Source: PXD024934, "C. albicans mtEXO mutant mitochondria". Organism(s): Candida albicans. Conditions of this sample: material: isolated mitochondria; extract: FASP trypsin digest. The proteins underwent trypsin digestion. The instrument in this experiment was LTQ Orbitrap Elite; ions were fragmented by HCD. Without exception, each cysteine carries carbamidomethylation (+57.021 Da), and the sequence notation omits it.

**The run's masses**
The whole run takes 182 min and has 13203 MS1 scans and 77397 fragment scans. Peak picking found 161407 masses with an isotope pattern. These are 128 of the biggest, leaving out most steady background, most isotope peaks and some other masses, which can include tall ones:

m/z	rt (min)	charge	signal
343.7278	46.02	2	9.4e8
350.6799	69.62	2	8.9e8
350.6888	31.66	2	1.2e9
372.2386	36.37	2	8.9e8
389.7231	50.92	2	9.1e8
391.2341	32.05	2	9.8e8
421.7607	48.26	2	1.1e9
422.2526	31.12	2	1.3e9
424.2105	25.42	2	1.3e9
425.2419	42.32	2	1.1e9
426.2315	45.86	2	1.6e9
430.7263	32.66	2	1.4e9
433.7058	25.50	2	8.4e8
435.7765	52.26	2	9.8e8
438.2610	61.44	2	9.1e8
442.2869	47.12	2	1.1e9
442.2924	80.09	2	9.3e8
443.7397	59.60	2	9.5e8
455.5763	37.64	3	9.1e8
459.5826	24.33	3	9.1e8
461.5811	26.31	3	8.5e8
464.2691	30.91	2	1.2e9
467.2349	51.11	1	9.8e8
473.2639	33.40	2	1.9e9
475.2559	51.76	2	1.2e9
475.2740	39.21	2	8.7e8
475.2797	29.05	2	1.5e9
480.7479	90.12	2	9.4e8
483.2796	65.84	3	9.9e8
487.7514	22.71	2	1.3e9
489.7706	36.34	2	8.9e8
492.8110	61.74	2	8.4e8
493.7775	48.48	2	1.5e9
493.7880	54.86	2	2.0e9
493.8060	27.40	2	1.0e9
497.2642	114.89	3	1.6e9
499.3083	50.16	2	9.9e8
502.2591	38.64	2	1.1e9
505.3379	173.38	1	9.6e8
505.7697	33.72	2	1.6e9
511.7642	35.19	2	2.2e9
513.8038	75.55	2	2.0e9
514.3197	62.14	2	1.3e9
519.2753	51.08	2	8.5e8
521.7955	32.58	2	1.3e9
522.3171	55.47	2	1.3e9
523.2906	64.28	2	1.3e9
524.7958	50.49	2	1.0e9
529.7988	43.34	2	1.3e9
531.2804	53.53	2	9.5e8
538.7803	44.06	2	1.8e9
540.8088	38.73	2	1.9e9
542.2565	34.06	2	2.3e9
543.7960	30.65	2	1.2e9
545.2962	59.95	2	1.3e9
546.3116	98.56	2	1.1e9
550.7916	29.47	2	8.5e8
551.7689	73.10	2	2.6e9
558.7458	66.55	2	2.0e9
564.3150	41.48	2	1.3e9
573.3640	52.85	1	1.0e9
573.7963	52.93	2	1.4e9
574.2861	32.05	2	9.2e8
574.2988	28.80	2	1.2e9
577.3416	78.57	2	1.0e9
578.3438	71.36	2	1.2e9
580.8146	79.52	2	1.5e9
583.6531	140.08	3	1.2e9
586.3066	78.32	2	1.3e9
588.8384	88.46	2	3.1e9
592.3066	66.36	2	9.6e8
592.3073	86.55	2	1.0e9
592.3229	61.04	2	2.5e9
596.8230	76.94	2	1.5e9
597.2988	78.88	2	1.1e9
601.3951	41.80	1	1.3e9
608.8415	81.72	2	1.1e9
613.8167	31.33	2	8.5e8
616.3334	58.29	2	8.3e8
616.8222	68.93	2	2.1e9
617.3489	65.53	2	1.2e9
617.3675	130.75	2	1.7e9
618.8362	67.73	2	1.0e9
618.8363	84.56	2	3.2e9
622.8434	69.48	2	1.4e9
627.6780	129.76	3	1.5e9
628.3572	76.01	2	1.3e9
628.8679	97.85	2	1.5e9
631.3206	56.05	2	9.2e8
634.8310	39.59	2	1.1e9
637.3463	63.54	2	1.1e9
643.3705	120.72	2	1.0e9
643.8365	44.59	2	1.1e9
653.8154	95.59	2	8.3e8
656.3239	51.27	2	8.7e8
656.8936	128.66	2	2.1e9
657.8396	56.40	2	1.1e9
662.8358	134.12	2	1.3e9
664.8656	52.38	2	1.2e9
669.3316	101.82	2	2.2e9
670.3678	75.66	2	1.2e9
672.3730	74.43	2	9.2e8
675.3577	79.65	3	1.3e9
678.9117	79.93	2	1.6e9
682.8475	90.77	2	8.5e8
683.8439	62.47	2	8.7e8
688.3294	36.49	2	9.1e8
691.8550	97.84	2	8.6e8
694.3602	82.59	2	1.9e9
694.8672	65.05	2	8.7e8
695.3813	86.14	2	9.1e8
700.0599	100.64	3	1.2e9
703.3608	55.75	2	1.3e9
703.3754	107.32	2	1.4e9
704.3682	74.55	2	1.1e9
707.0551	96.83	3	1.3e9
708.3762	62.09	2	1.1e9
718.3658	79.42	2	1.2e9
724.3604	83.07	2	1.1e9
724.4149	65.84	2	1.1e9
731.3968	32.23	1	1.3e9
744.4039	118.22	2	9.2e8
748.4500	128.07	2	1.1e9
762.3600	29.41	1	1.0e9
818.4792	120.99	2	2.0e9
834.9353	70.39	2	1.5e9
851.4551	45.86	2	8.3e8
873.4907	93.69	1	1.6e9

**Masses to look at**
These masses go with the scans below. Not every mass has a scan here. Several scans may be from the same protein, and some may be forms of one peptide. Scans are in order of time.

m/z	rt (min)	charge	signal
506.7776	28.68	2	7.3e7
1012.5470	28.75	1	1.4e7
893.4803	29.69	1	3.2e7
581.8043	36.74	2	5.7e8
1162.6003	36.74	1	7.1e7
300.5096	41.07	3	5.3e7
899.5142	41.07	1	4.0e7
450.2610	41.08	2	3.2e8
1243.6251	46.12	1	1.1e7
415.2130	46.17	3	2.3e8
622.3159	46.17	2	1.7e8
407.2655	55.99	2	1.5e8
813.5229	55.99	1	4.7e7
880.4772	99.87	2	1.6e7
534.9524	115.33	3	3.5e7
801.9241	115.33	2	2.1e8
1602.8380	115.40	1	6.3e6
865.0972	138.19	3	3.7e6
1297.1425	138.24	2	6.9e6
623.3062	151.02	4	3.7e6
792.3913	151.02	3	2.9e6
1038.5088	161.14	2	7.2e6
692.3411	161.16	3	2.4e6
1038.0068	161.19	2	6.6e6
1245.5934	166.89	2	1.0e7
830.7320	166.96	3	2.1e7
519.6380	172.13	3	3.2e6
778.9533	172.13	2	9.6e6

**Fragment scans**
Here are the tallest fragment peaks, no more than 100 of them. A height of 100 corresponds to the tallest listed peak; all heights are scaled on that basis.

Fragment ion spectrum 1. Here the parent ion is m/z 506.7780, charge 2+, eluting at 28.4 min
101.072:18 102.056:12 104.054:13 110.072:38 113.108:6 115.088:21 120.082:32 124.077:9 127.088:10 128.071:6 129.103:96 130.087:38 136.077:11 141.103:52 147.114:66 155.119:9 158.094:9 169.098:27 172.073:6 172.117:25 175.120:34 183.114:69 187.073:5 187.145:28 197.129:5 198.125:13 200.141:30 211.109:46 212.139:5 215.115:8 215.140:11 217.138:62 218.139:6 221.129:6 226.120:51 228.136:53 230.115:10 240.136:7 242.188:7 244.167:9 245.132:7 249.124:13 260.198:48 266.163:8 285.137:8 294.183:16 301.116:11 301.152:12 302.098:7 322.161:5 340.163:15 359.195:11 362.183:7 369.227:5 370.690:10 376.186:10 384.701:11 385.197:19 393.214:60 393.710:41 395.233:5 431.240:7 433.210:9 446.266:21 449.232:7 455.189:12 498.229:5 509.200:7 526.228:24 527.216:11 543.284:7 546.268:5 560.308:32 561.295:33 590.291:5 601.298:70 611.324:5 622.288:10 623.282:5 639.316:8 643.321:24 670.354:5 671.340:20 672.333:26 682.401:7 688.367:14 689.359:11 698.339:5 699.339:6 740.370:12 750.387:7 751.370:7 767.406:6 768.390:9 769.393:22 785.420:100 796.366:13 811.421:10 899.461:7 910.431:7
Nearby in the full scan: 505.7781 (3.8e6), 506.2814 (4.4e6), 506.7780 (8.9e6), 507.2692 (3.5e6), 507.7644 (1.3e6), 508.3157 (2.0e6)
Peptide: INPQNGELK - very high, 99%
Protein: NADH-ubiquinone oxidoreductase 78 kDa subunit, mitochondrial (CAALFM_CR10140WA, A0A1D8PU51)
Fragment annotation:
y_7: 785.420
y_1-H2O: 129.103
y_1: 147.114
y_7 2+: 393.214
b_2: 228.136
y_2: 260.198
b_2-NH3: 211.109
y_1-NH3: 130.087
y_5: 560.308
a_2: 200.141
PQNGE internal: 526.228
y_4: 446.266
y_6-NH3: 671.340
immonium Q: 101.072
NPQ internal: 340.163
y_6: 688.367
immonium E: 102.056
y_7-NH3 2+: 384.701
NGE internal: 301.116
y_7-NH3: 768.390
PQNGEL internal: 639.316
y_8: 899.461
y_2-H2O: 242.188
y_5-NH3: 543.284
y_7-H2O: 767.406
y_6-H2O: 670.354

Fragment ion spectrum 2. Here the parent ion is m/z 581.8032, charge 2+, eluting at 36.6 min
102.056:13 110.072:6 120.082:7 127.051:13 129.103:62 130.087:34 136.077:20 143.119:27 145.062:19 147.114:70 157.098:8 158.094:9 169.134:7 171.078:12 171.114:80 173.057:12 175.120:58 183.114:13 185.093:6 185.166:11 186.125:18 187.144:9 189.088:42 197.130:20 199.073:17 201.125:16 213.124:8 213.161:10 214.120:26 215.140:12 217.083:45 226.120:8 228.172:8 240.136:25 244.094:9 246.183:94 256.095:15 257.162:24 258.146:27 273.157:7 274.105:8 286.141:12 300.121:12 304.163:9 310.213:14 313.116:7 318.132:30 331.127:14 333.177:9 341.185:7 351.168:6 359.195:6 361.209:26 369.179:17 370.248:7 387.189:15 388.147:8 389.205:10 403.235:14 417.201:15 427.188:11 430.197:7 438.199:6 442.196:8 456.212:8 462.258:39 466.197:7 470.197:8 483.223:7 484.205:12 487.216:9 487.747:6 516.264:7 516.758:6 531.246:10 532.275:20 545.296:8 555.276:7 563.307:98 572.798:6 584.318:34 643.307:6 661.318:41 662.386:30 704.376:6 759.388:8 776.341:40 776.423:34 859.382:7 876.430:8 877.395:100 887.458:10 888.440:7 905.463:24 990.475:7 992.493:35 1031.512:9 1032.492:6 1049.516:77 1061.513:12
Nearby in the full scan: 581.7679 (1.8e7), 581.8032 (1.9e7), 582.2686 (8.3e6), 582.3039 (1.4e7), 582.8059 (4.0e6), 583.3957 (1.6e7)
Peptide: LGSENVTTDVK - very high, 99%
Protein: NADH-ubiquinone oxidoreductase 78 kDa subunit, mitochondrial (CAALFM_CR10140WA, A0A1D8PU51)
Fragment annotation:
y_5: 563.307
y_2: 246.183
b_2: 171.114
y_10: 1049.516
y_1: 147.114
y_1-H2O: 129.103
SE internal: 217.083
SE-CO internal: 189.088
y_4: 462.258
y_9: 992.493
y_7: 776.423
y_1-NH3: 130.087
TTD internal: 318.132
a_2: 143.119
b_3: 258.146
NV internal: 214.120
y_3: 361.209
b_3-H2O: 240.136
y_8: 905.463
GS internal: 145.062
NV-CO internal: 186.125
b_4-H2O: 369.179
SE-H2O internal: 199.073
VT internal: 201.125
GSE-H2O internal: 256.095
VTTD internal: 417.201
b_4: 387.189
SEN internal: 331.127
GS-H2O internal: 127.051
VT-H2O internal: 183.114
immonium E: 102.056
TTD-H2O internal: 300.121
b_5-NH3: 484.205
y_8-H2O: 887.458
EN internal: 244.094
y_10-H2O: 1031.512
y_2-H2O: 228.172
GSE internal: 274.105
GSEN internal: 388.147
y_5-H2O: 545.296
y_7-NH3: 759.388
b_5-H2O: 483.223
y_8-NH3: 888.440
SENV internal: 430.197
SEN-H2O internal: 313.116
y_9-H2O 2+: 487.747
precursor-H2O 2+: 572.798
a_4: 359.195
y_10-NH3: 1032.492
Looks chimeric with: GDITDEEVER [z=2] - b_2 173.057, y_1 175.120, b_3 286.141, y_2 304.163, y_3 403.235, y_4 532.275, y_5 661.318, y_6 776.341, y_7 877.395, y_8 990.475

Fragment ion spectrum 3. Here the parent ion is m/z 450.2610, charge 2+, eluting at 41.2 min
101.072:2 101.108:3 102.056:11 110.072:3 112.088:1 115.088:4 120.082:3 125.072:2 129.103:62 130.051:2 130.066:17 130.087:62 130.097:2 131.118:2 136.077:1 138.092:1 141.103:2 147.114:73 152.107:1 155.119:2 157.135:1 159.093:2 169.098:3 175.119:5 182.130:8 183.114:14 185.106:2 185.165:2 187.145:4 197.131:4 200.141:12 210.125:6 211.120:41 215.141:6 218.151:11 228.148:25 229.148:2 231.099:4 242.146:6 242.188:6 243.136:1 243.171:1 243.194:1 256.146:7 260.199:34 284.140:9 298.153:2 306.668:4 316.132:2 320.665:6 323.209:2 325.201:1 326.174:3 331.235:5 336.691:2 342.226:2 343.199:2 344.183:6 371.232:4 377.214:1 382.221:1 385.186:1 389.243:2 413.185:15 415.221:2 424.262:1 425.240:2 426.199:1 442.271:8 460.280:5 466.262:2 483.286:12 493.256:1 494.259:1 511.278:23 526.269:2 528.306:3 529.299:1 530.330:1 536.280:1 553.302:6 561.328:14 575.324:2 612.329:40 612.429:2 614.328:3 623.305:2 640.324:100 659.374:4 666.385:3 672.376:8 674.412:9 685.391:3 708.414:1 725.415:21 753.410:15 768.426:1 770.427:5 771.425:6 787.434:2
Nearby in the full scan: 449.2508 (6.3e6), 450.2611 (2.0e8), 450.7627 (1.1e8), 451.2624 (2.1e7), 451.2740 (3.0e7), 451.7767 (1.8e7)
Peptide: ARPWELK - very high, 99%
Protein: NADH-ubiquinone oxidoreductase 78 kDa subunit, mitochondrial (CAALFM_CR10140WA, A0A1D8PU51)
Fragment annotation:
b_5: 640.324
y_1: 147.114
y_1-NH3: 130.087
y_1-H2O: 129.103
b_2-NH3: 211.120
a_5: 612.329
y_2: 260.199
b_2: 228.148
b_4: 511.278
a_6: 725.415
b_6: 753.410
PWE internal: 413.185
a_4: 483.286
immonium E: 102.056
PW internal: 284.140
y_5: 672.376
b_4 2+: 256.146
y_2-H2O: 242.188
EL-CO internal: 215.141
b_5 2+: 320.665
y_3-H2O: 371.232
immonium K: 101.108
immonium W: 159.093
b_2 M+1: 229.148
PWEL internal: 526.269
y_5 2+: 336.691
b_5-NH3: 623.305
y_3: 389.243
WE internal: 316.132
y_4: 575.324
immonium R-NH3: 112.088
EL internal: 243.136
b_4-NH3: 494.259
b_3: 325.201
y_2-NH3: 243.171

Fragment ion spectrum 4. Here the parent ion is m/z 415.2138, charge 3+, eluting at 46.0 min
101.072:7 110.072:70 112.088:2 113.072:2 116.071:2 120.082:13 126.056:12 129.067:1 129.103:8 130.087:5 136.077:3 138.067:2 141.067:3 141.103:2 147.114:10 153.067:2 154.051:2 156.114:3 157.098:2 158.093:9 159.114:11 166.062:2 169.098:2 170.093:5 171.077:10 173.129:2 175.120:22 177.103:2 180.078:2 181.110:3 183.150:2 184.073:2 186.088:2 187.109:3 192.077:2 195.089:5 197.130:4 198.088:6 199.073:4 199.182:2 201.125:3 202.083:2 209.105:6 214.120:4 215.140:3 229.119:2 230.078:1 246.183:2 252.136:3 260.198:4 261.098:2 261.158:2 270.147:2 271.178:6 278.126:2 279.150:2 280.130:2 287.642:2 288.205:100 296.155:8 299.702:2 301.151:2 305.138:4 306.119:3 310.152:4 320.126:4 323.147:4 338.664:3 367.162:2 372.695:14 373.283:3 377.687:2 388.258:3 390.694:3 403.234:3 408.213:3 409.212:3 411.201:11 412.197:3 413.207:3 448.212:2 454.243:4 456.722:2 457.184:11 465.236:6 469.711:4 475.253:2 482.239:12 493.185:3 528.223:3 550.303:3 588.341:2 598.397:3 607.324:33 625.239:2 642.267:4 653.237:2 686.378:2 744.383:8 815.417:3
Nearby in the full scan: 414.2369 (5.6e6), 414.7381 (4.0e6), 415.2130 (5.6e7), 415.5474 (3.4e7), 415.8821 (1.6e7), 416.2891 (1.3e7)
Peptide: QSVNAHGFDIR - very high, 99%
Protein: NADH-ubiquinone oxidoreductase 78 kDa subunit, mitochondrial (CAALFM_CR10140WA, A0A1D8PU51)
Fragment annotation:
y_2: 288.205
immonium H: 110.072
y_5: 607.324
y_1: 175.120
y_6 2+: 372.695
immonium F: 120.082
b_5-H2O: 482.239
SV-CO internal: 159.114
b_4-H2O: 411.201
HGFD internal: 457.184
y_1-NH3: 158.093
y_6: 744.383
a_1: 101.072
b_2-H2O: 198.088
AH internal: 209.105
y_2-NH3: 271.178
y_8 2+: 465.236
HG internal: 195.089
b_6-H2O 2+: 310.152
b_2-NH3: 199.073
GFD internal: 320.126
VN internal: 214.120
NAH internal: 323.147
b_9-H2O 2+: 469.711
AH-CO internal: 181.110
b_8-H2O 2+: 412.197
y_4: 550.303
SV internal: 187.109
DI-CO internal: 201.125
y_7 2+: 408.213
y_3: 403.234
b_7-H2O 2+: 338.664
y_7: 815.417
precursor-H2O 3+: 409.212
SVN internal: 301.151
DI internal: 229.119
immonium R-NH3: 112.088
SV-H2O internal: 169.098
y_8-NH3 2+: 456.722
NA internal: 186.088

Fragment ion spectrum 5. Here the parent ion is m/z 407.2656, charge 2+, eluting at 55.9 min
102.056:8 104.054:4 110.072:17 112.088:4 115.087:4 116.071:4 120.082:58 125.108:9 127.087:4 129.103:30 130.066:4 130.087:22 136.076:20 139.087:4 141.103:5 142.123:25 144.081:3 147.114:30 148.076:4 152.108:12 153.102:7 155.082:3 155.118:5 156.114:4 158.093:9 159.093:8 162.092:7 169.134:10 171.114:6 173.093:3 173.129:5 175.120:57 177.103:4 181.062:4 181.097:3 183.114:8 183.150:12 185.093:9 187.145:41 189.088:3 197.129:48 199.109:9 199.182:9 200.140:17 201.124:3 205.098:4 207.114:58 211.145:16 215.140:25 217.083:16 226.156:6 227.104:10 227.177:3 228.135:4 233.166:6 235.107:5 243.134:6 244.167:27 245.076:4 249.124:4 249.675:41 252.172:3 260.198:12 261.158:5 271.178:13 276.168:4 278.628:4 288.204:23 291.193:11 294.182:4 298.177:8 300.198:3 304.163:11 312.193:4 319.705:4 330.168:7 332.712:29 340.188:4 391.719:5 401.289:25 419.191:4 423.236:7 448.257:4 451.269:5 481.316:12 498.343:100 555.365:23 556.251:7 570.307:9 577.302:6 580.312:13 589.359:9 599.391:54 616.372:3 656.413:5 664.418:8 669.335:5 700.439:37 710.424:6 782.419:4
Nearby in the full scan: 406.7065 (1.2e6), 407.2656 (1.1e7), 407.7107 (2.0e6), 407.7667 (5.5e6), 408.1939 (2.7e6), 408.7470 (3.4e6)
Peptide: LTTPLIR - very high, 99%
Protein: NADH-ubiquinone oxidoreductase 78 kDa subunit, mitochondrial (CAALFM_CR10140WA, A0A1D8PU51)
Fragment annotation:
y_4: 498.343
y_1: 175.120
y_5: 599.391
b_2-H2O: 197.129
a_2: 187.145
y_4 2+: 249.675
y_6: 700.439
y_3: 401.289
b_2: 215.140
y_2: 288.204
y_2-NH3: 271.178
y_4-NH3: 481.316
y_5-H2O 2+: 291.193
y_1-NH3: 158.093
b_3-H2O: 298.177
TPL internal: 312.193
immonium R-NH3: 112.088
TPL-H2O internal: 294.182
y_5 2+: 300.198

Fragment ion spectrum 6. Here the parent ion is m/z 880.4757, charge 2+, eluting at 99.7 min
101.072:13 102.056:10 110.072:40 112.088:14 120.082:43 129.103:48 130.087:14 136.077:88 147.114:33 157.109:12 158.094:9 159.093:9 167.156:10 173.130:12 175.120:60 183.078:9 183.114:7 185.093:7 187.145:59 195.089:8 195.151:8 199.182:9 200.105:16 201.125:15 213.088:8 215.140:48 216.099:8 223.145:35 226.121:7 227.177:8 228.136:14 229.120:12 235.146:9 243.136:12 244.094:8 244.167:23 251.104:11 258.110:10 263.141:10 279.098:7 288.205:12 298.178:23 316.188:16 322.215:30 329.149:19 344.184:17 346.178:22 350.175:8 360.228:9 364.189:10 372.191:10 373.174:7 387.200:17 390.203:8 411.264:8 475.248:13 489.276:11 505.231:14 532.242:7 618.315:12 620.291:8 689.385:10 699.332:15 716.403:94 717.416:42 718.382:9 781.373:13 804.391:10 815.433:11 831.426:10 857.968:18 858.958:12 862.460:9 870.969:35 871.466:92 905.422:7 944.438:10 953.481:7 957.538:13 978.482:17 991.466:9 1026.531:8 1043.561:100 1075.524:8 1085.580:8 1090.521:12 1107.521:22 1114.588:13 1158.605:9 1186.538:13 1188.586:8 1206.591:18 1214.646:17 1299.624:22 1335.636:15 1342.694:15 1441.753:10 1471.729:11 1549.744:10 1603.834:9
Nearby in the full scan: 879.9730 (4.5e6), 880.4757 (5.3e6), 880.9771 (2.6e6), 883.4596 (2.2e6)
Peptide: RTETIDVLDAVGSNIR picked at isotope +1 - very high, 99%
Protein: NADH-ubiquinone oxidoreductase 78 kDa subunit, mitochondrial (CAALFM_CR10140WA, A0A1D8PU51)
Fragment annotation:
y_7: 716.403
precursor-NH3 2+: 871.466
y_1: 175.120
precursor-H2O 2+: 870.969
b_3: 387.200
ETI internal: 344.184
b_6-NH3: 699.332
AVG internal: 228.136
immonium R-NH3: 112.088
b_10: 1114.588
y_2: 288.205
y_1-H2O: 157.109
b_7: 815.433
b_14: 1471.729
y_4: 489.276
y_8: 831.426
GSNI internal: 372.191
immonium E: 102.056
y_1-NH3: 158.094
y_11: 1158.605

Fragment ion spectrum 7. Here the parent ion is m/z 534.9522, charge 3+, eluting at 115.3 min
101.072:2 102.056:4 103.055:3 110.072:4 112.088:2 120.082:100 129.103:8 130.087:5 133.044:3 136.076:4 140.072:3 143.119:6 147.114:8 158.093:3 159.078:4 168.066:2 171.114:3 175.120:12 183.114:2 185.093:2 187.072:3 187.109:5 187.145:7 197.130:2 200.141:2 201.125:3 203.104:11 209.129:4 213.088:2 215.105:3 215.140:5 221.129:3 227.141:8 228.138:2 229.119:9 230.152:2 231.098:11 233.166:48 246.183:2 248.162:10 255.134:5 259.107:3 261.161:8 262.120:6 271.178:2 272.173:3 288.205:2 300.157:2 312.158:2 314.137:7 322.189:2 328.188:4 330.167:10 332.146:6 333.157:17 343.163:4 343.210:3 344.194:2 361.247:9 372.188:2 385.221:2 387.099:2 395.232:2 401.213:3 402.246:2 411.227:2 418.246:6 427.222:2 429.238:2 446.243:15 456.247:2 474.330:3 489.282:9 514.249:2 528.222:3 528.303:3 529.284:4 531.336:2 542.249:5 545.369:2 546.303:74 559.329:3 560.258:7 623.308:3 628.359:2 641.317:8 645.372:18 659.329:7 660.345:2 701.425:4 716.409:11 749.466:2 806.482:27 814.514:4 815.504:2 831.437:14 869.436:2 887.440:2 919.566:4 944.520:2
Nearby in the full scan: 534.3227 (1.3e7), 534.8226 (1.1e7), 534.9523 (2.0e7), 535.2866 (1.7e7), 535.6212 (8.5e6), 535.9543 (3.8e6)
Peptide: TETIDVLDAVGSNIR - very high, 99%
Protein: NADH-ubiquinone oxidoreductase 78 kDa subunit, mitochondrial (CAALFM_CR10140WA, A0A1D8PU51)
Fragment annotation:
y_5: 546.303
y_6: 645.372
y_8: 831.437
y_1: 175.120
b_2: 231.098
a_2: 203.104
y_7: 716.409
TID internal: 330.167
y_4: 489.282
b_6-H2O: 641.317
b_6: 659.329
b_3-H2O: 314.137
b_5: 560.258
b_3: 332.146
b_5-H2O: 542.249
immonium E: 102.056
DAVG internal: 343.163
IDV internal: 328.188
GSN internal: 259.107
y_1-NH3: 158.093
TIDV internal: 429.238
b_2-H2O: 213.088
y_2-NH3: 271.178
b_4-H2O: 427.222
b_8: 887.440
TID-H2O internal: 312.158
y_2: 288.205
y_3-NH3: 385.221
GSNI internal: 372.188
LDA internal: 300.157
AVG internal: 228.138
y_3: 402.246
immonium R-NH3: 112.088
y_9: 944.520
b_8-H2O: 869.436

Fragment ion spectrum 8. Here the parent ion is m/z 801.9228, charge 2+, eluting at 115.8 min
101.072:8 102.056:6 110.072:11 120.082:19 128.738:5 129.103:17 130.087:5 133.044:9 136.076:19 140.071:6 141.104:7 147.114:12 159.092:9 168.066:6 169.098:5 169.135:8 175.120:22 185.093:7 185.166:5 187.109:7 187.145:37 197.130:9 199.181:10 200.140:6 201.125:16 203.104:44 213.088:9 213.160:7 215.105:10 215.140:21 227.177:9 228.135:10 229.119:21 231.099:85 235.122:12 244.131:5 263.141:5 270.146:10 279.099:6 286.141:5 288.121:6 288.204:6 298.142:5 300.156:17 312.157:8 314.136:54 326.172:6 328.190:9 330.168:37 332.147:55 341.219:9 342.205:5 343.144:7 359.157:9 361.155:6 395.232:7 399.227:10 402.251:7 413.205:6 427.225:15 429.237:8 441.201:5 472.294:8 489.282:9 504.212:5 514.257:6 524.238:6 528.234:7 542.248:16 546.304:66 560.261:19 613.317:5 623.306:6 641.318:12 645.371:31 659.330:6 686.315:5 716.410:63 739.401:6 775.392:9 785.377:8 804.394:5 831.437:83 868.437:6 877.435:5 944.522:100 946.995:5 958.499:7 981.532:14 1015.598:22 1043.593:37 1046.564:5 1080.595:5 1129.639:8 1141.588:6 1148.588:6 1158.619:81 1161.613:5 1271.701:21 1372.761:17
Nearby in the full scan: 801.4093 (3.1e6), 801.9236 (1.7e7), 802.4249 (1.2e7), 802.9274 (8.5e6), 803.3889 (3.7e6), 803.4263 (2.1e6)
Same neutral mass as scan 7, at another charge. The peaks in common include that scan's y_2, y_3, y_4, y_5, y_6, y_7, y_8 and y_9.
Peptide: TETIDVLDAVGSNIR - very high, 99%
Protein: NADH-ubiquinone oxidoreductase 78 kDa subunit, mitochondrial (CAALFM_CR10140WA, A0A1D8PU51)
Fragment annotation:
y_9: 944.522
b_2: 231.099
y_8: 831.437
y_11: 1158.619
y_5: 546.304
y_7: 716.410
b_3: 332.147
b_3-H2O: 314.136
a_2: 203.104
TID internal: 330.168
y_10: 1043.593
TI-CO internal: 187.145
y_6: 645.371
y_1: 175.120
ID internal: 229.119
TI internal: 215.140
y_12: 1271.701
b_5: 560.261
y_13: 1372.761
LDA internal: 300.156
b_5-H2O: 542.248
ID-CO internal: 201.125
b_4-H2O: 427.225
b_6-H2O: 641.318
NI internal: 228.135
VLDA internal: 399.227
DV internal: 215.105
TI-H2O internal: 197.130
b_2-H2O: 213.088
y_4: 489.282
IDV internal: 328.190
TID-H2O internal: 312.157
TIDV internal: 429.237
DV-CO internal: 187.109
VL internal: 213.160
y_3: 402.251
immonium E: 102.056
y_2: 288.204
NI-CO internal: 200.140
b_6: 659.330
y_11-NH3: 1141.588
DAV internal: 286.141
VGS internal: 244.131
VL-CO internal: 185.166

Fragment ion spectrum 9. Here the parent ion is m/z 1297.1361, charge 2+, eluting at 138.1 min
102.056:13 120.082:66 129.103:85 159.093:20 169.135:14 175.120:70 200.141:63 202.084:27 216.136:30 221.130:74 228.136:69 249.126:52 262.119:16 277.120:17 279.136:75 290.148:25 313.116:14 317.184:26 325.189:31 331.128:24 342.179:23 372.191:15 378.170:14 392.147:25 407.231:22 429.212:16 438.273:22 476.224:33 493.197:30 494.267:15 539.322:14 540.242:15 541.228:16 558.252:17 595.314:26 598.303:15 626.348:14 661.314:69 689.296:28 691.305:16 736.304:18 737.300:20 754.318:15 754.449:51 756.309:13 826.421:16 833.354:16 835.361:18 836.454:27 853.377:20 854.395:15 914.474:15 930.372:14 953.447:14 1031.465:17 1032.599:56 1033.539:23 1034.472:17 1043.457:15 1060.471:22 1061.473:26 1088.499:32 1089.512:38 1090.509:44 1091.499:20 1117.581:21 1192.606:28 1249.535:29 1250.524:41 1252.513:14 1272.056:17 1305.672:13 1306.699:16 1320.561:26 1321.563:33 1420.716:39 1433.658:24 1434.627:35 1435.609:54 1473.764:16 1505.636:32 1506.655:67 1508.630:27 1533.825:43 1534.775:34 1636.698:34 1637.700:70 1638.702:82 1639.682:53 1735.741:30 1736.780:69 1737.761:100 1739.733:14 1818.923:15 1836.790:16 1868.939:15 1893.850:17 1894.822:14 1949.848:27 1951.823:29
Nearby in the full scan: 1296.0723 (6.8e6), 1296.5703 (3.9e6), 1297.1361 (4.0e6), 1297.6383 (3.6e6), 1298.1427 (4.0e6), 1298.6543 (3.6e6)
Peptide: NINSEMSGNIIDLCPVGALTSKPY - very high, 99%
Protein: NADH-ubiquinone oxidoreductase 78 kDa subunit, mitochondrial (CAALFM_CR10140WA, A0A1D8PU51)
Fragment annotation:
y_2: 279.136
b_2: 228.136
a_2: 200.141
y_14: 1533.825
y_13: 1420.716
y_11: 1192.606
b_6: 689.296
y_8: 836.454
y_5: 595.314
b_10 M+1: 1061.473
b_3: 342.179
b_10: 1060.471
y_3: 407.231
b_5: 558.252
b_4: 429.212
b_8: 833.354
b_5-NH3: 541.228
y_4: 494.267
b_5-H2O: 540.242
b_10-NH3: 1043.457
b_9-NH3: 930.372
immonium E: 102.056
y_12: 1305.672

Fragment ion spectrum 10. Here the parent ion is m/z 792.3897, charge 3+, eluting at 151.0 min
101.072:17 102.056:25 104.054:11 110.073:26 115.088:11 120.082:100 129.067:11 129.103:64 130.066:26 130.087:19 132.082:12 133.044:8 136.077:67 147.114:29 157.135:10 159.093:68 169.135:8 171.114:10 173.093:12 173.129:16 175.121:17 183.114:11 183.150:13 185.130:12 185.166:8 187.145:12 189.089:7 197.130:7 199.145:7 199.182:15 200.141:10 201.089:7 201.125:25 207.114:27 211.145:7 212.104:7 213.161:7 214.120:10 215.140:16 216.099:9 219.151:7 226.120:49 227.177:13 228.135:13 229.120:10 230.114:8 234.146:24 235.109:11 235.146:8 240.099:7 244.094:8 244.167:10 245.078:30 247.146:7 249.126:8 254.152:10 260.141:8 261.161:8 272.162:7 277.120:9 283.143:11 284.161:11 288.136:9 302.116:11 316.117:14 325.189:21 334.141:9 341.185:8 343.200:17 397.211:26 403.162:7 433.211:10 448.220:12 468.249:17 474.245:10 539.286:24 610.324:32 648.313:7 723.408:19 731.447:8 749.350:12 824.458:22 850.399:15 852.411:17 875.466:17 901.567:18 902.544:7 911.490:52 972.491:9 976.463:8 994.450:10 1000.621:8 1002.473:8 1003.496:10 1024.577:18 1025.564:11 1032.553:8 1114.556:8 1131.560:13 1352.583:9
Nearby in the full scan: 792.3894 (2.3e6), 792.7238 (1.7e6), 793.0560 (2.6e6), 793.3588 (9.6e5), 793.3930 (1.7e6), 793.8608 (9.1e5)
Peptide: GDKFETATWDEALSTIAAAYSK - very high, 99%
Protein: NADH-ubiquinone oxidoreductase 78 kDa subunit, mitochondrial (CAALFM_CR10140WA, A0A1D8PU51)
Fragment annotation:
immonium F: 120.082
immonium W: 159.093
immonium Y: 136.077
y_1-H2O: 129.103
y_9: 911.490
y_6: 610.324
y_1: 147.114
y_3: 397.211
immonium E: 102.056
y_5: 539.286
y_2: 234.146
y_8: 824.458
y_1-NH3: 130.087
y_7: 723.408
y_10: 1024.577
y_4: 468.249
b_8: 850.399
DEA internal: 316.117
b_7: 749.350
b_4: 448.220
b_3-H2O: 283.143
ALS-H2O internal: 254.152
AAA internal: 214.120
b_4-NH3 2+: 216.099
TWD internal: 403.162
ALS internal: 272.162

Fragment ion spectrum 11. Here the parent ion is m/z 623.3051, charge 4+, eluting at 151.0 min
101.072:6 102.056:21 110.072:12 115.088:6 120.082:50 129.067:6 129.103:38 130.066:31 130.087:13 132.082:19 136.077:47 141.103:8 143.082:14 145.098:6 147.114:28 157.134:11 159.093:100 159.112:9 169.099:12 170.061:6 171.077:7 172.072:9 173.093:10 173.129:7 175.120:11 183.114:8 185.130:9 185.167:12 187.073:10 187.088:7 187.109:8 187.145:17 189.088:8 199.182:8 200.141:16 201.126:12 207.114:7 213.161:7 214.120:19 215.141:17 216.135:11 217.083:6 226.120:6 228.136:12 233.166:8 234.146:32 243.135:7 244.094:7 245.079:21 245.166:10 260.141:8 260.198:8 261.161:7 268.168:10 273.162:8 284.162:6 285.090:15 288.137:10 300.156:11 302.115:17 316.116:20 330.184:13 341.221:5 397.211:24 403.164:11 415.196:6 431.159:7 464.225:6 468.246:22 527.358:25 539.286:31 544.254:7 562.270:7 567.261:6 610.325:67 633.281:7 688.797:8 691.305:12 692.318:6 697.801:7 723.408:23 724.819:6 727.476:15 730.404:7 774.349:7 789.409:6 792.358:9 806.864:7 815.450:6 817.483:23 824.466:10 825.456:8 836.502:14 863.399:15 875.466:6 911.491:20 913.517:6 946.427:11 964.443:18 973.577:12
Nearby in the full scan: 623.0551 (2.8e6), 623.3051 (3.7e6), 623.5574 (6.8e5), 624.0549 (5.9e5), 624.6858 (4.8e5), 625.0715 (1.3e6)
Peptide: NGDKFETATWDEALSTIAAAYSK picked at isotope +1 - very high, 99%
Protein: NADH-ubiquinone oxidoreductase 78 kDa subunit, mitochondrial (CAALFM_CR10140WA, A0A1D8PU51)
Fragment annotation:
immonium W: 159.093
y_6: 610.325
immonium F: 120.082
immonium Y: 136.077
y_1-H2O: 129.103
y_2: 234.146
y_5: 539.286
y_1: 147.114
y_3: 397.211
y_7: 723.408
y_4: 468.246
DE internal: 245.079
immonium E: 102.056
DEA internal: 316.116
y_9: 911.491
AAA internal: 214.120
b_9: 964.443
TI internal: 215.141
WD internal: 302.115
TI-CO internal: 187.145
b_8: 863.399
AA internal: 143.082
y_1-NH3: 130.087
LS internal: 201.126
b_6: 691.305
y_2-H2O: 216.135
TWD internal: 403.164
AL-CO internal: 157.134
b_9-H2O: 946.427
TW internal: 288.137
TA internal: 173.093
b_7: 792.358
b_2: 172.072
AL internal: 185.130
b_12-H2O 2+: 688.797
TW-CO internal: 260.141
ST internal: 189.088
LS-H2O internal: 183.114
b_7-H2O: 774.349
WDE internal: 431.159
b_11 2+: 633.281
LS-CO internal: 173.129
b_5-H2O: 544.254
ST-H2O internal: 171.077
b_5: 562.270
b_12 2+: 697.801
AA-CO internal: 115.088
b_4: 415.196
DE-CO internal: 217.083
TA-CO internal: 145.098

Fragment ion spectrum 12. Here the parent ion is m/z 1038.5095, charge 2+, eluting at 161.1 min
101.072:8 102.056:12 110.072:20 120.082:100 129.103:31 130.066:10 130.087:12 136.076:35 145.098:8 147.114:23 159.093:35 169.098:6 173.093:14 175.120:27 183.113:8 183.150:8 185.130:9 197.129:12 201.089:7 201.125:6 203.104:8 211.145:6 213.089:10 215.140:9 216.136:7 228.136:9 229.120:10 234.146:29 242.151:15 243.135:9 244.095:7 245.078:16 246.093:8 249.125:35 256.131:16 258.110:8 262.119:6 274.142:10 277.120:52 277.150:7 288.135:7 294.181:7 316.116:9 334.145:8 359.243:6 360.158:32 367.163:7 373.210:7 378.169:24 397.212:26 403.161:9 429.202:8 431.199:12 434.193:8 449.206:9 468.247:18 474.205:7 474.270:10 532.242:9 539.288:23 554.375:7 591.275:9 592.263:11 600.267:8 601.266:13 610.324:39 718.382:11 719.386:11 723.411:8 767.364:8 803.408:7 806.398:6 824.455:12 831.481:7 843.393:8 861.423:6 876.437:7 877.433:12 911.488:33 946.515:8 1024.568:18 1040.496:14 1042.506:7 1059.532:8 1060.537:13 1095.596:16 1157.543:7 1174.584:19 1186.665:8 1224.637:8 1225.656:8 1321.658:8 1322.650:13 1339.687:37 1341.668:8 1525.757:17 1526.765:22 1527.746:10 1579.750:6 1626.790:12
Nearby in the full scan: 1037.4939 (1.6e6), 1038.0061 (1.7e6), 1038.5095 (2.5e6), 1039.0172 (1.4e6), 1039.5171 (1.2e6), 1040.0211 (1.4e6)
Peptide: FETATWDEALSTIAAAYSK picked at isotope +1 - very high, 99%
Protein: NADH-ubiquinone oxidoreductase 78 kDa subunit, mitochondrial (CAALFM_CR10140WA, A0A1D8PU51)
Fragment annotation:
immonium F: 120.082
b_2: 277.120
y_6: 610.324
y_13: 1339.687
a_2: 249.125
immonium Y: 136.076
immonium W: 159.093
y_9: 911.488
b_3-H2O: 360.158
y_1-H2O: 129.103
y_2: 234.146
y_3: 397.212
b_3: 378.169
y_1: 147.114
y_5: 539.288
y_14 M+1: 1526.765
y_10: 1024.568
y_4: 468.247
y_14: 1525.757
DE internal: 245.078
y_11: 1095.596
TAT-H2O internal: 256.131
TA internal: 173.093
y_13-NH3: 1322.650
y_1-NH3: 130.087
y_15: 1626.790
b_4-H2O: 431.199
TI-H2O internal: 197.129
y_8: 824.455
immonium E: 102.056
TAT internal: 274.142
TI internal: 215.140
b_5-H2O: 532.242
AL internal: 185.130
DEA internal: 316.116
TWD internal: 403.161
b_4: 449.206
LS-H2O internal: 183.113
DEAL internal: 429.202
y_7: 723.411
y_12: 1224.637
TA-CO internal: 145.098
y_13-H2O: 1321.658
EA internal: 201.089
y_2-H2O: 216.136
TW internal: 288.135
ALST internal: 373.210
LS internal: 201.125

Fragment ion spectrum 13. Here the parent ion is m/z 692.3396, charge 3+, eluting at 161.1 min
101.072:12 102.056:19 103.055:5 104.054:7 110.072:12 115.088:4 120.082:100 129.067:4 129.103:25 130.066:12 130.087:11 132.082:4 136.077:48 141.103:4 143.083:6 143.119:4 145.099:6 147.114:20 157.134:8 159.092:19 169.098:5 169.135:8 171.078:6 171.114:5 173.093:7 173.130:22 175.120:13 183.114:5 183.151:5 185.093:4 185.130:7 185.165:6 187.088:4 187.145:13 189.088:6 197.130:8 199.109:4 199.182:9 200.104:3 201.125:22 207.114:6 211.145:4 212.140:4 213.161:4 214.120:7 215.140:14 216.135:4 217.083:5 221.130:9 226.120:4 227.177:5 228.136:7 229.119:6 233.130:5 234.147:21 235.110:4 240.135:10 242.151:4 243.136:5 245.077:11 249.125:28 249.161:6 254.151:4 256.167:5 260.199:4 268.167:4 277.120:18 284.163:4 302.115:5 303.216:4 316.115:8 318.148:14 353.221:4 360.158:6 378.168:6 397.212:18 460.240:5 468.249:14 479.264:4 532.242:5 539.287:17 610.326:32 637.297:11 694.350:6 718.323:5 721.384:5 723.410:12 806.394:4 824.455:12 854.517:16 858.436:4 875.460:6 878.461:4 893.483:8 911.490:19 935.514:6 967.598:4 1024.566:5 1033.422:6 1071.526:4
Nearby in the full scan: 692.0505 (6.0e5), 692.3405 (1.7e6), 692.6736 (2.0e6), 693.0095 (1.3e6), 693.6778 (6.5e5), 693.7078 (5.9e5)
Relative to scan 10, the neutral mass is about 300.15 Da lighter. Shared peaks include that scan's y_3, y_4, y_5, y_6, y_7, y_8, y_9 and y_10.
Peptide: FETATWDEALSTIAAAYSK - very high, 99%
Protein: NADH-ubiquinone oxidoreductase 78 kDa subunit, mitochondrial (CAALFM_CR10140WA, A0A1D8PU51)
Fragment annotation:
immonium F: 120.082
immonium Y: 136.077
y_6: 610.326
a_2: 249.125
y_1-H2O: 129.103
LS internal: 201.125
LS-CO internal: 173.130
y_2: 234.147
y_1: 147.114
y_9: 911.490
immonium E: 102.056
immonium W: 159.092
y_3: 397.212
b_2: 277.120
y_5: 539.287
TI internal: 215.140
y_4: 468.249
TI-CO internal: 187.145
y_8: 824.455
y_7: 723.410
DE internal: 245.077
y_1-NH3: 130.087
AL-CO internal: 157.134
y_9-H2O: 893.483
TI-H2O internal: 197.130
DEA internal: 316.115
AL internal: 185.130
TA internal: 173.093
AAA internal: 214.120
AY-CO internal: 207.114
AA internal: 143.083
b_3: 378.168
TA-CO internal: 145.099
ST-H2O internal: 171.078
b_3-H2O: 360.158
ST internal: 189.088
DE-CO internal: 217.083
y_10: 1024.566
IAA internal: 256.167
b_6-H2O: 718.323
b_5-H2O: 532.242
WD internal: 302.115
LS-H2O internal: 183.114
AA-CO internal: 115.088
y_3 2+: 199.109
AY internal: 235.110
y_2-H2O: 216.135

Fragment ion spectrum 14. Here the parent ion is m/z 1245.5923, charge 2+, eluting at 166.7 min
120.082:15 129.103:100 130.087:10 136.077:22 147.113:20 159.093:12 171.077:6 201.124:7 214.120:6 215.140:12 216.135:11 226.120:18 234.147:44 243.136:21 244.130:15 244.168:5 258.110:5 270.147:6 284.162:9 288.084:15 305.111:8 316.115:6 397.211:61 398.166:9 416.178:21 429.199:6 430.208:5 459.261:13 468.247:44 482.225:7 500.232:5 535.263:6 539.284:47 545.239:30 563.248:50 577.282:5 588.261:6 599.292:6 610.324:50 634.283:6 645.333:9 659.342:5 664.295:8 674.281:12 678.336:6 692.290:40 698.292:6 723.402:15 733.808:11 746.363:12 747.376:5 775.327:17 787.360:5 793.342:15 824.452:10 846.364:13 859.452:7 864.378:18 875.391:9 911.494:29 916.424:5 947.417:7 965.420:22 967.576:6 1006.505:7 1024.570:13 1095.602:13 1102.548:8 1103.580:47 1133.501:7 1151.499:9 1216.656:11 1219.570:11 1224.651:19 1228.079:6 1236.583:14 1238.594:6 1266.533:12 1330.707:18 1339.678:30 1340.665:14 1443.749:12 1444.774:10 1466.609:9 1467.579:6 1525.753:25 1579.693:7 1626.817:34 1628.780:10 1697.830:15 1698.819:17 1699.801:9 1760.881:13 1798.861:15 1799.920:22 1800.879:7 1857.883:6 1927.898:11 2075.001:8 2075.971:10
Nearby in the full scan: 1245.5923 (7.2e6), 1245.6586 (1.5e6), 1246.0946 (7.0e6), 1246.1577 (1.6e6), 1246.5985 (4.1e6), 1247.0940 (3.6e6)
Relative to scan 10, this peptide measures about 115.02 Da heavier. Shared peaks include that scan's y_3, y_4, y_5, y_6, y_7, y_8, y_9 and y_10. Shifted by that mass: that scan's b_4 to 563.248 (b_5 here), b_7 to 864.378 (b_8 here), b_8 to 965.420 (b_9 here).
Peptide: N(deam)GDKFETATWDEALSTIAAAYSK - very high, 99%
Protein: NADH-ubiquinone oxidoreductase 78 kDa subunit, mitochondrial (CAALFM_CR10140WA, A0A1D8PU51)
Fragment annotation:
y_1-H2O: 129.103
y_3: 397.211
y_6: 610.324
b_5: 563.248
y_5: 539.284
y_2: 234.147
y_4: 468.247
b_6: 692.290
y_15: 1626.817
b_5-H2O: 545.239
y_13: 1339.678
y_9: 911.494
y_14: 1525.753
immonium Y: 136.077
b_9: 965.420
b_4: 416.178
y_1: 147.113
y_12: 1224.651
b_8: 864.378
y_16 M+1: 1698.819
b_7-H2O: 775.327
DK internal: 244.130
b_3: 288.084
b_7: 793.342
immonium F: 120.082
y_7: 723.402
y_16: 1697.830
precursor-H2O 2+: 1236.583
y_10: 1024.570
b_8-H2O: 846.364
y_11: 1095.602
TI internal: 215.140
immonium W: 159.093
b_11: 1266.533
b_6-H2O: 674.281
y_2-H2O: 216.135
b_13 2+: 733.808
y_1-NH3: 130.087
b_20-H2O: 2075.971
y_8: 824.452
b_10: 1151.499
b_13: 1466.609
b_16-H2O 2+: 875.391
b_4-H2O: 398.166
y_19: 2075.001
a_6: 664.295
b_9-H2O: 947.417
b_14: 1579.693
LS internal: 201.124
b_10-H2O: 1133.501
DEA internal: 316.115
AAA internal: 214.120
DEAL internal: 429.199
b_12 2+: 698.292

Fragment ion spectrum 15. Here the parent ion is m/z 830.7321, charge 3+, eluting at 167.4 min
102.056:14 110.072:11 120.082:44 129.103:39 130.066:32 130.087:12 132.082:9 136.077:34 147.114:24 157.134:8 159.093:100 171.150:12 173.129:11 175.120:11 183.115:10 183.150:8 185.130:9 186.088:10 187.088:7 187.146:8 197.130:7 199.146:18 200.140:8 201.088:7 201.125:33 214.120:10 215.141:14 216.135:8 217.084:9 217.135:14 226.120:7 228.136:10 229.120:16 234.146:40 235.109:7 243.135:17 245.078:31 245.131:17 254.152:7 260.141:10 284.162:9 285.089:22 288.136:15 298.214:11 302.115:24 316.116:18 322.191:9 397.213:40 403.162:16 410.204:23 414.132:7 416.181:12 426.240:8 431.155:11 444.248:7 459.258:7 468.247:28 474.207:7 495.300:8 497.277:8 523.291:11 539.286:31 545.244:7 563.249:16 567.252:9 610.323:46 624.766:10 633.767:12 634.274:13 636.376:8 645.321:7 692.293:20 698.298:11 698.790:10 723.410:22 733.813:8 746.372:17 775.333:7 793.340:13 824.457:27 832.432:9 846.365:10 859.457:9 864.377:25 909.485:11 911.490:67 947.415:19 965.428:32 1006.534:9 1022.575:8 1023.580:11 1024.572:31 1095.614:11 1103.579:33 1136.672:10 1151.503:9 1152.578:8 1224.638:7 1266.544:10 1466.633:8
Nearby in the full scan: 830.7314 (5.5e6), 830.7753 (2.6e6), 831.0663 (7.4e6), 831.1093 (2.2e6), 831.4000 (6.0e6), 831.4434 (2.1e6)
Same neutral mass as scan 14, in a different charge state. The peaks in common include that scan's y_4, y_5, y_6, y_7, y_8, y_9, y_10 and y_11.
Peptide: N(deam)GDKFETATWDEALSTIAAAYSK - very high, 98%
Protein: NADH-ubiquinone oxidoreductase 78 kDa subunit, mitochondrial (CAALFM_CR10140WA, A0A1D8PU51)
Fragment annotation:
immonium W: 159.093
y_9: 911.490
y_6: 610.323
immonium F: 120.082
y_3: 397.213
y_2: 234.146
y_1-H2O: 129.103
immonium Y: 136.077
LS internal: 201.125
b_9: 965.428
y_10: 1024.572
DE internal: 245.078
y_5: 539.286
y_4: 468.247
y_8: 824.457
b_8: 864.377
y_1: 147.114
WD internal: 302.115
y_7: 723.410
b_6: 692.293
b_9-H2O: 947.415
DEA internal: 316.116
b_5: 563.249
TWD internal: 403.162
TW internal: 288.136
TI internal: 215.141
immonium E: 102.056
b_11 2+ M+1: 634.274
b_7: 793.340
y_1-NH3: 130.087
b_4: 416.181
b_11 2+: 633.767
y_11: 1095.614
b_12 2+: 698.298
LS-CO internal: 173.129
b_11: 1266.544
LS-H2O internal: 183.115
b_11-H2O 2+: 624.766
AAA internal: 214.120
b_8-H2O: 846.365
TW-CO internal: 260.141
b_10-H2O 2+: 567.252
AL internal: 185.130
DE-CO internal: 217.084
b_10: 1151.503
b_13: 1466.633
AL-CO internal: 157.134
TI-CO internal: 187.146
y_2-H2O: 216.135
b_13 2+: 733.813
b_9-H2O 2+: 474.207
EA internal: 201.088
b_5-H2O: 545.244
TI-H2O internal: 197.130
AY internal: 235.109
b_7-H2O: 775.333

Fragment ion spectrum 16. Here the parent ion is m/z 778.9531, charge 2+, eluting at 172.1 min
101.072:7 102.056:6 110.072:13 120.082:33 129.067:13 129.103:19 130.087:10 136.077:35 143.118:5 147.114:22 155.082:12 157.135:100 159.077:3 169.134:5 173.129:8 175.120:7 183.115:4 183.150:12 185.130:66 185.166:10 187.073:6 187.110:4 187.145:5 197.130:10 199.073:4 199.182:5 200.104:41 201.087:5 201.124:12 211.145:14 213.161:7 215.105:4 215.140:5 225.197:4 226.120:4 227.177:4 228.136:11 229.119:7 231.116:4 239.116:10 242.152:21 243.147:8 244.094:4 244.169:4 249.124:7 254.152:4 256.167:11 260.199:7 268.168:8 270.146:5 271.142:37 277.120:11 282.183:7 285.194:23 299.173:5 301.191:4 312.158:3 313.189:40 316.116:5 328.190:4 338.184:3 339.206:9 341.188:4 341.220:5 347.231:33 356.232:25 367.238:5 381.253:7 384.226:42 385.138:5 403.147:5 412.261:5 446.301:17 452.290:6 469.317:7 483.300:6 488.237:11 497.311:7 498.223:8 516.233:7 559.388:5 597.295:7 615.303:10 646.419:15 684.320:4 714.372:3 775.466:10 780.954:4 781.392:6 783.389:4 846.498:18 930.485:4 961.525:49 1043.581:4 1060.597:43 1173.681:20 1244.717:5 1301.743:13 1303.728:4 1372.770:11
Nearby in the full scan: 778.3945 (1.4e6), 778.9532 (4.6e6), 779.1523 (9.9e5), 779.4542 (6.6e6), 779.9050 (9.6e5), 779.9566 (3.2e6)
Peptide: AIAGALVDAESLVSLK - very high, 99%
Protein: NADH-ubiquinone oxidoreductase 78 kDa subunit, mitochondrial (CAALFM_CR10140WA, A0A1D8PU51)
Fragment annotation:
a_2: 157.135
b_2: 185.130
y_9: 961.525
y_10: 1060.597
b_5: 384.226
AGA internal: 200.104
b_4: 313.189
y_3: 347.231
a_5: 356.232
a_4: 285.194
y_1: 147.114
IAG internal: 242.152
y_11: 1173.681
y_1-H2O: 129.103
y_8: 846.498
y_4: 446.301
y_6: 646.419
y_13: 1301.743
AG internal: 129.067
SL internal: 201.124
y_14: 1372.770
b_3: 256.167
y_1-NH3: 130.087
y_7: 775.466
LV-CO internal: 185.166
SL-CO internal: 173.129
LV internal: 213.161
b_6: 497.311
AG-CO internal: 101.072
a_6: 469.317
y_2: 260.199
immonium E: 102.056
DA internal: 187.073
y_12: 1244.717
AE internal: 201.087
DAE internal: 316.116
y_5: 559.388
GALV internal: 341.220
DAES internal: 403.147
VS internal: 187.110
SL-H2O internal: 183.115
LVD internal: 328.190
VD internal: 215.105
DA-CO internal: 159.077

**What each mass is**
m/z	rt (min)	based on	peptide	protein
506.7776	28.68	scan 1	INPQNGELK	CAALFM_CR10140WA
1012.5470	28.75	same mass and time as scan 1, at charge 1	INPQNGELK	CAALFM_CR10140WA
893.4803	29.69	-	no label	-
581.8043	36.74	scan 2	LGSENVTTDVK	CAALFM_CR10140WA
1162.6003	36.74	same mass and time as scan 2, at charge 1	LGSENVTTDVK	CAALFM_CR10140WA
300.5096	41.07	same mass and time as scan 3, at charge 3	ARPWELK	CAALFM_CR10140WA
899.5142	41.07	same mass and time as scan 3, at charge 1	ARPWELK	CAALFM_CR10140WA
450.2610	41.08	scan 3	ARPWELK	CAALFM_CR10140WA
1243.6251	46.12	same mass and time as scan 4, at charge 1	QSVNAHGFDIR	CAALFM_CR10140WA
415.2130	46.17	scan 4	QSVNAHGFDIR	CAALFM_CR10140WA
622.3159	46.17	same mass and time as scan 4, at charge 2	QSVNAHGFDIR	CAALFM_CR10140WA
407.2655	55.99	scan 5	LTTPLIR	CAALFM_CR10140WA
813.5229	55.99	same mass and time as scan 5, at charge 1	LTTPLIR	CAALFM_CR10140WA
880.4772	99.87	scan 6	RTETIDVLDAVGSNIR picked at isotope +1	CAALFM_CR10140WA
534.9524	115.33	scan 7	TETIDVLDAVGSNIR	CAALFM_CR10140WA
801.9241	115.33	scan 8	TETIDVLDAVGSNIR	CAALFM_CR10140WA
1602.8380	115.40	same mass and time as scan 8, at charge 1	TETIDVLDAVGSNIR	CAALFM_CR10140WA
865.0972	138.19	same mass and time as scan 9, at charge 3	NINSEMSGNIIDLCPVGALTSKPY	CAALFM_CR10140WA
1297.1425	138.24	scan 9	NINSEMSGNIIDLCPVGALTSKPY	CAALFM_CR10140WA
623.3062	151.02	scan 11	NGDKFETATWDEALSTIAAAYSK picked at isotope +1	CAALFM_CR10140WA
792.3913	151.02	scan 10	GDKFETATWDEALSTIAAAYSK	CAALFM_CR10140WA
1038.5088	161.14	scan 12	FETATWDEALSTIAAAYSK picked at isotope +1	CAALFM_CR10140WA
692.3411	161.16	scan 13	FETATWDEALSTIAAAYSK	CAALFM_CR10140WA
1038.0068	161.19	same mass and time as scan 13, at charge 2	FETATWDEALSTIAAAYSK	CAALFM_CR10140WA
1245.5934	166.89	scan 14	N(deam)GDKFETATWDEALSTIAAAYSK	CAALFM_CR10140WA
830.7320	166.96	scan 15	N(deam)GDKFETATWDEALSTIAAAYSK	CAALFM_CR10140WA
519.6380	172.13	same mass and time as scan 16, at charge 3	AIAGALVDAESLVSLK	CAALFM_CR10140WA
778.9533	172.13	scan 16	AIAGALVDAESLVSLK	CAALFM_CR10140WA

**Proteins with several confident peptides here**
- Scans 1, 2, 3, 4, 5, 6, 7, 8, 9, 10, 11, 12, 13, 14, 15 and 16: 12 peptides of NADH-ubiquinone oxidoreductase 78 kDa subunit, mitochondrial (CAALFM_CR10140WA, A0A1D8PU51). These scans cover residues 209-232, 236-258, 298-352 and 358-379 of its 720 residues.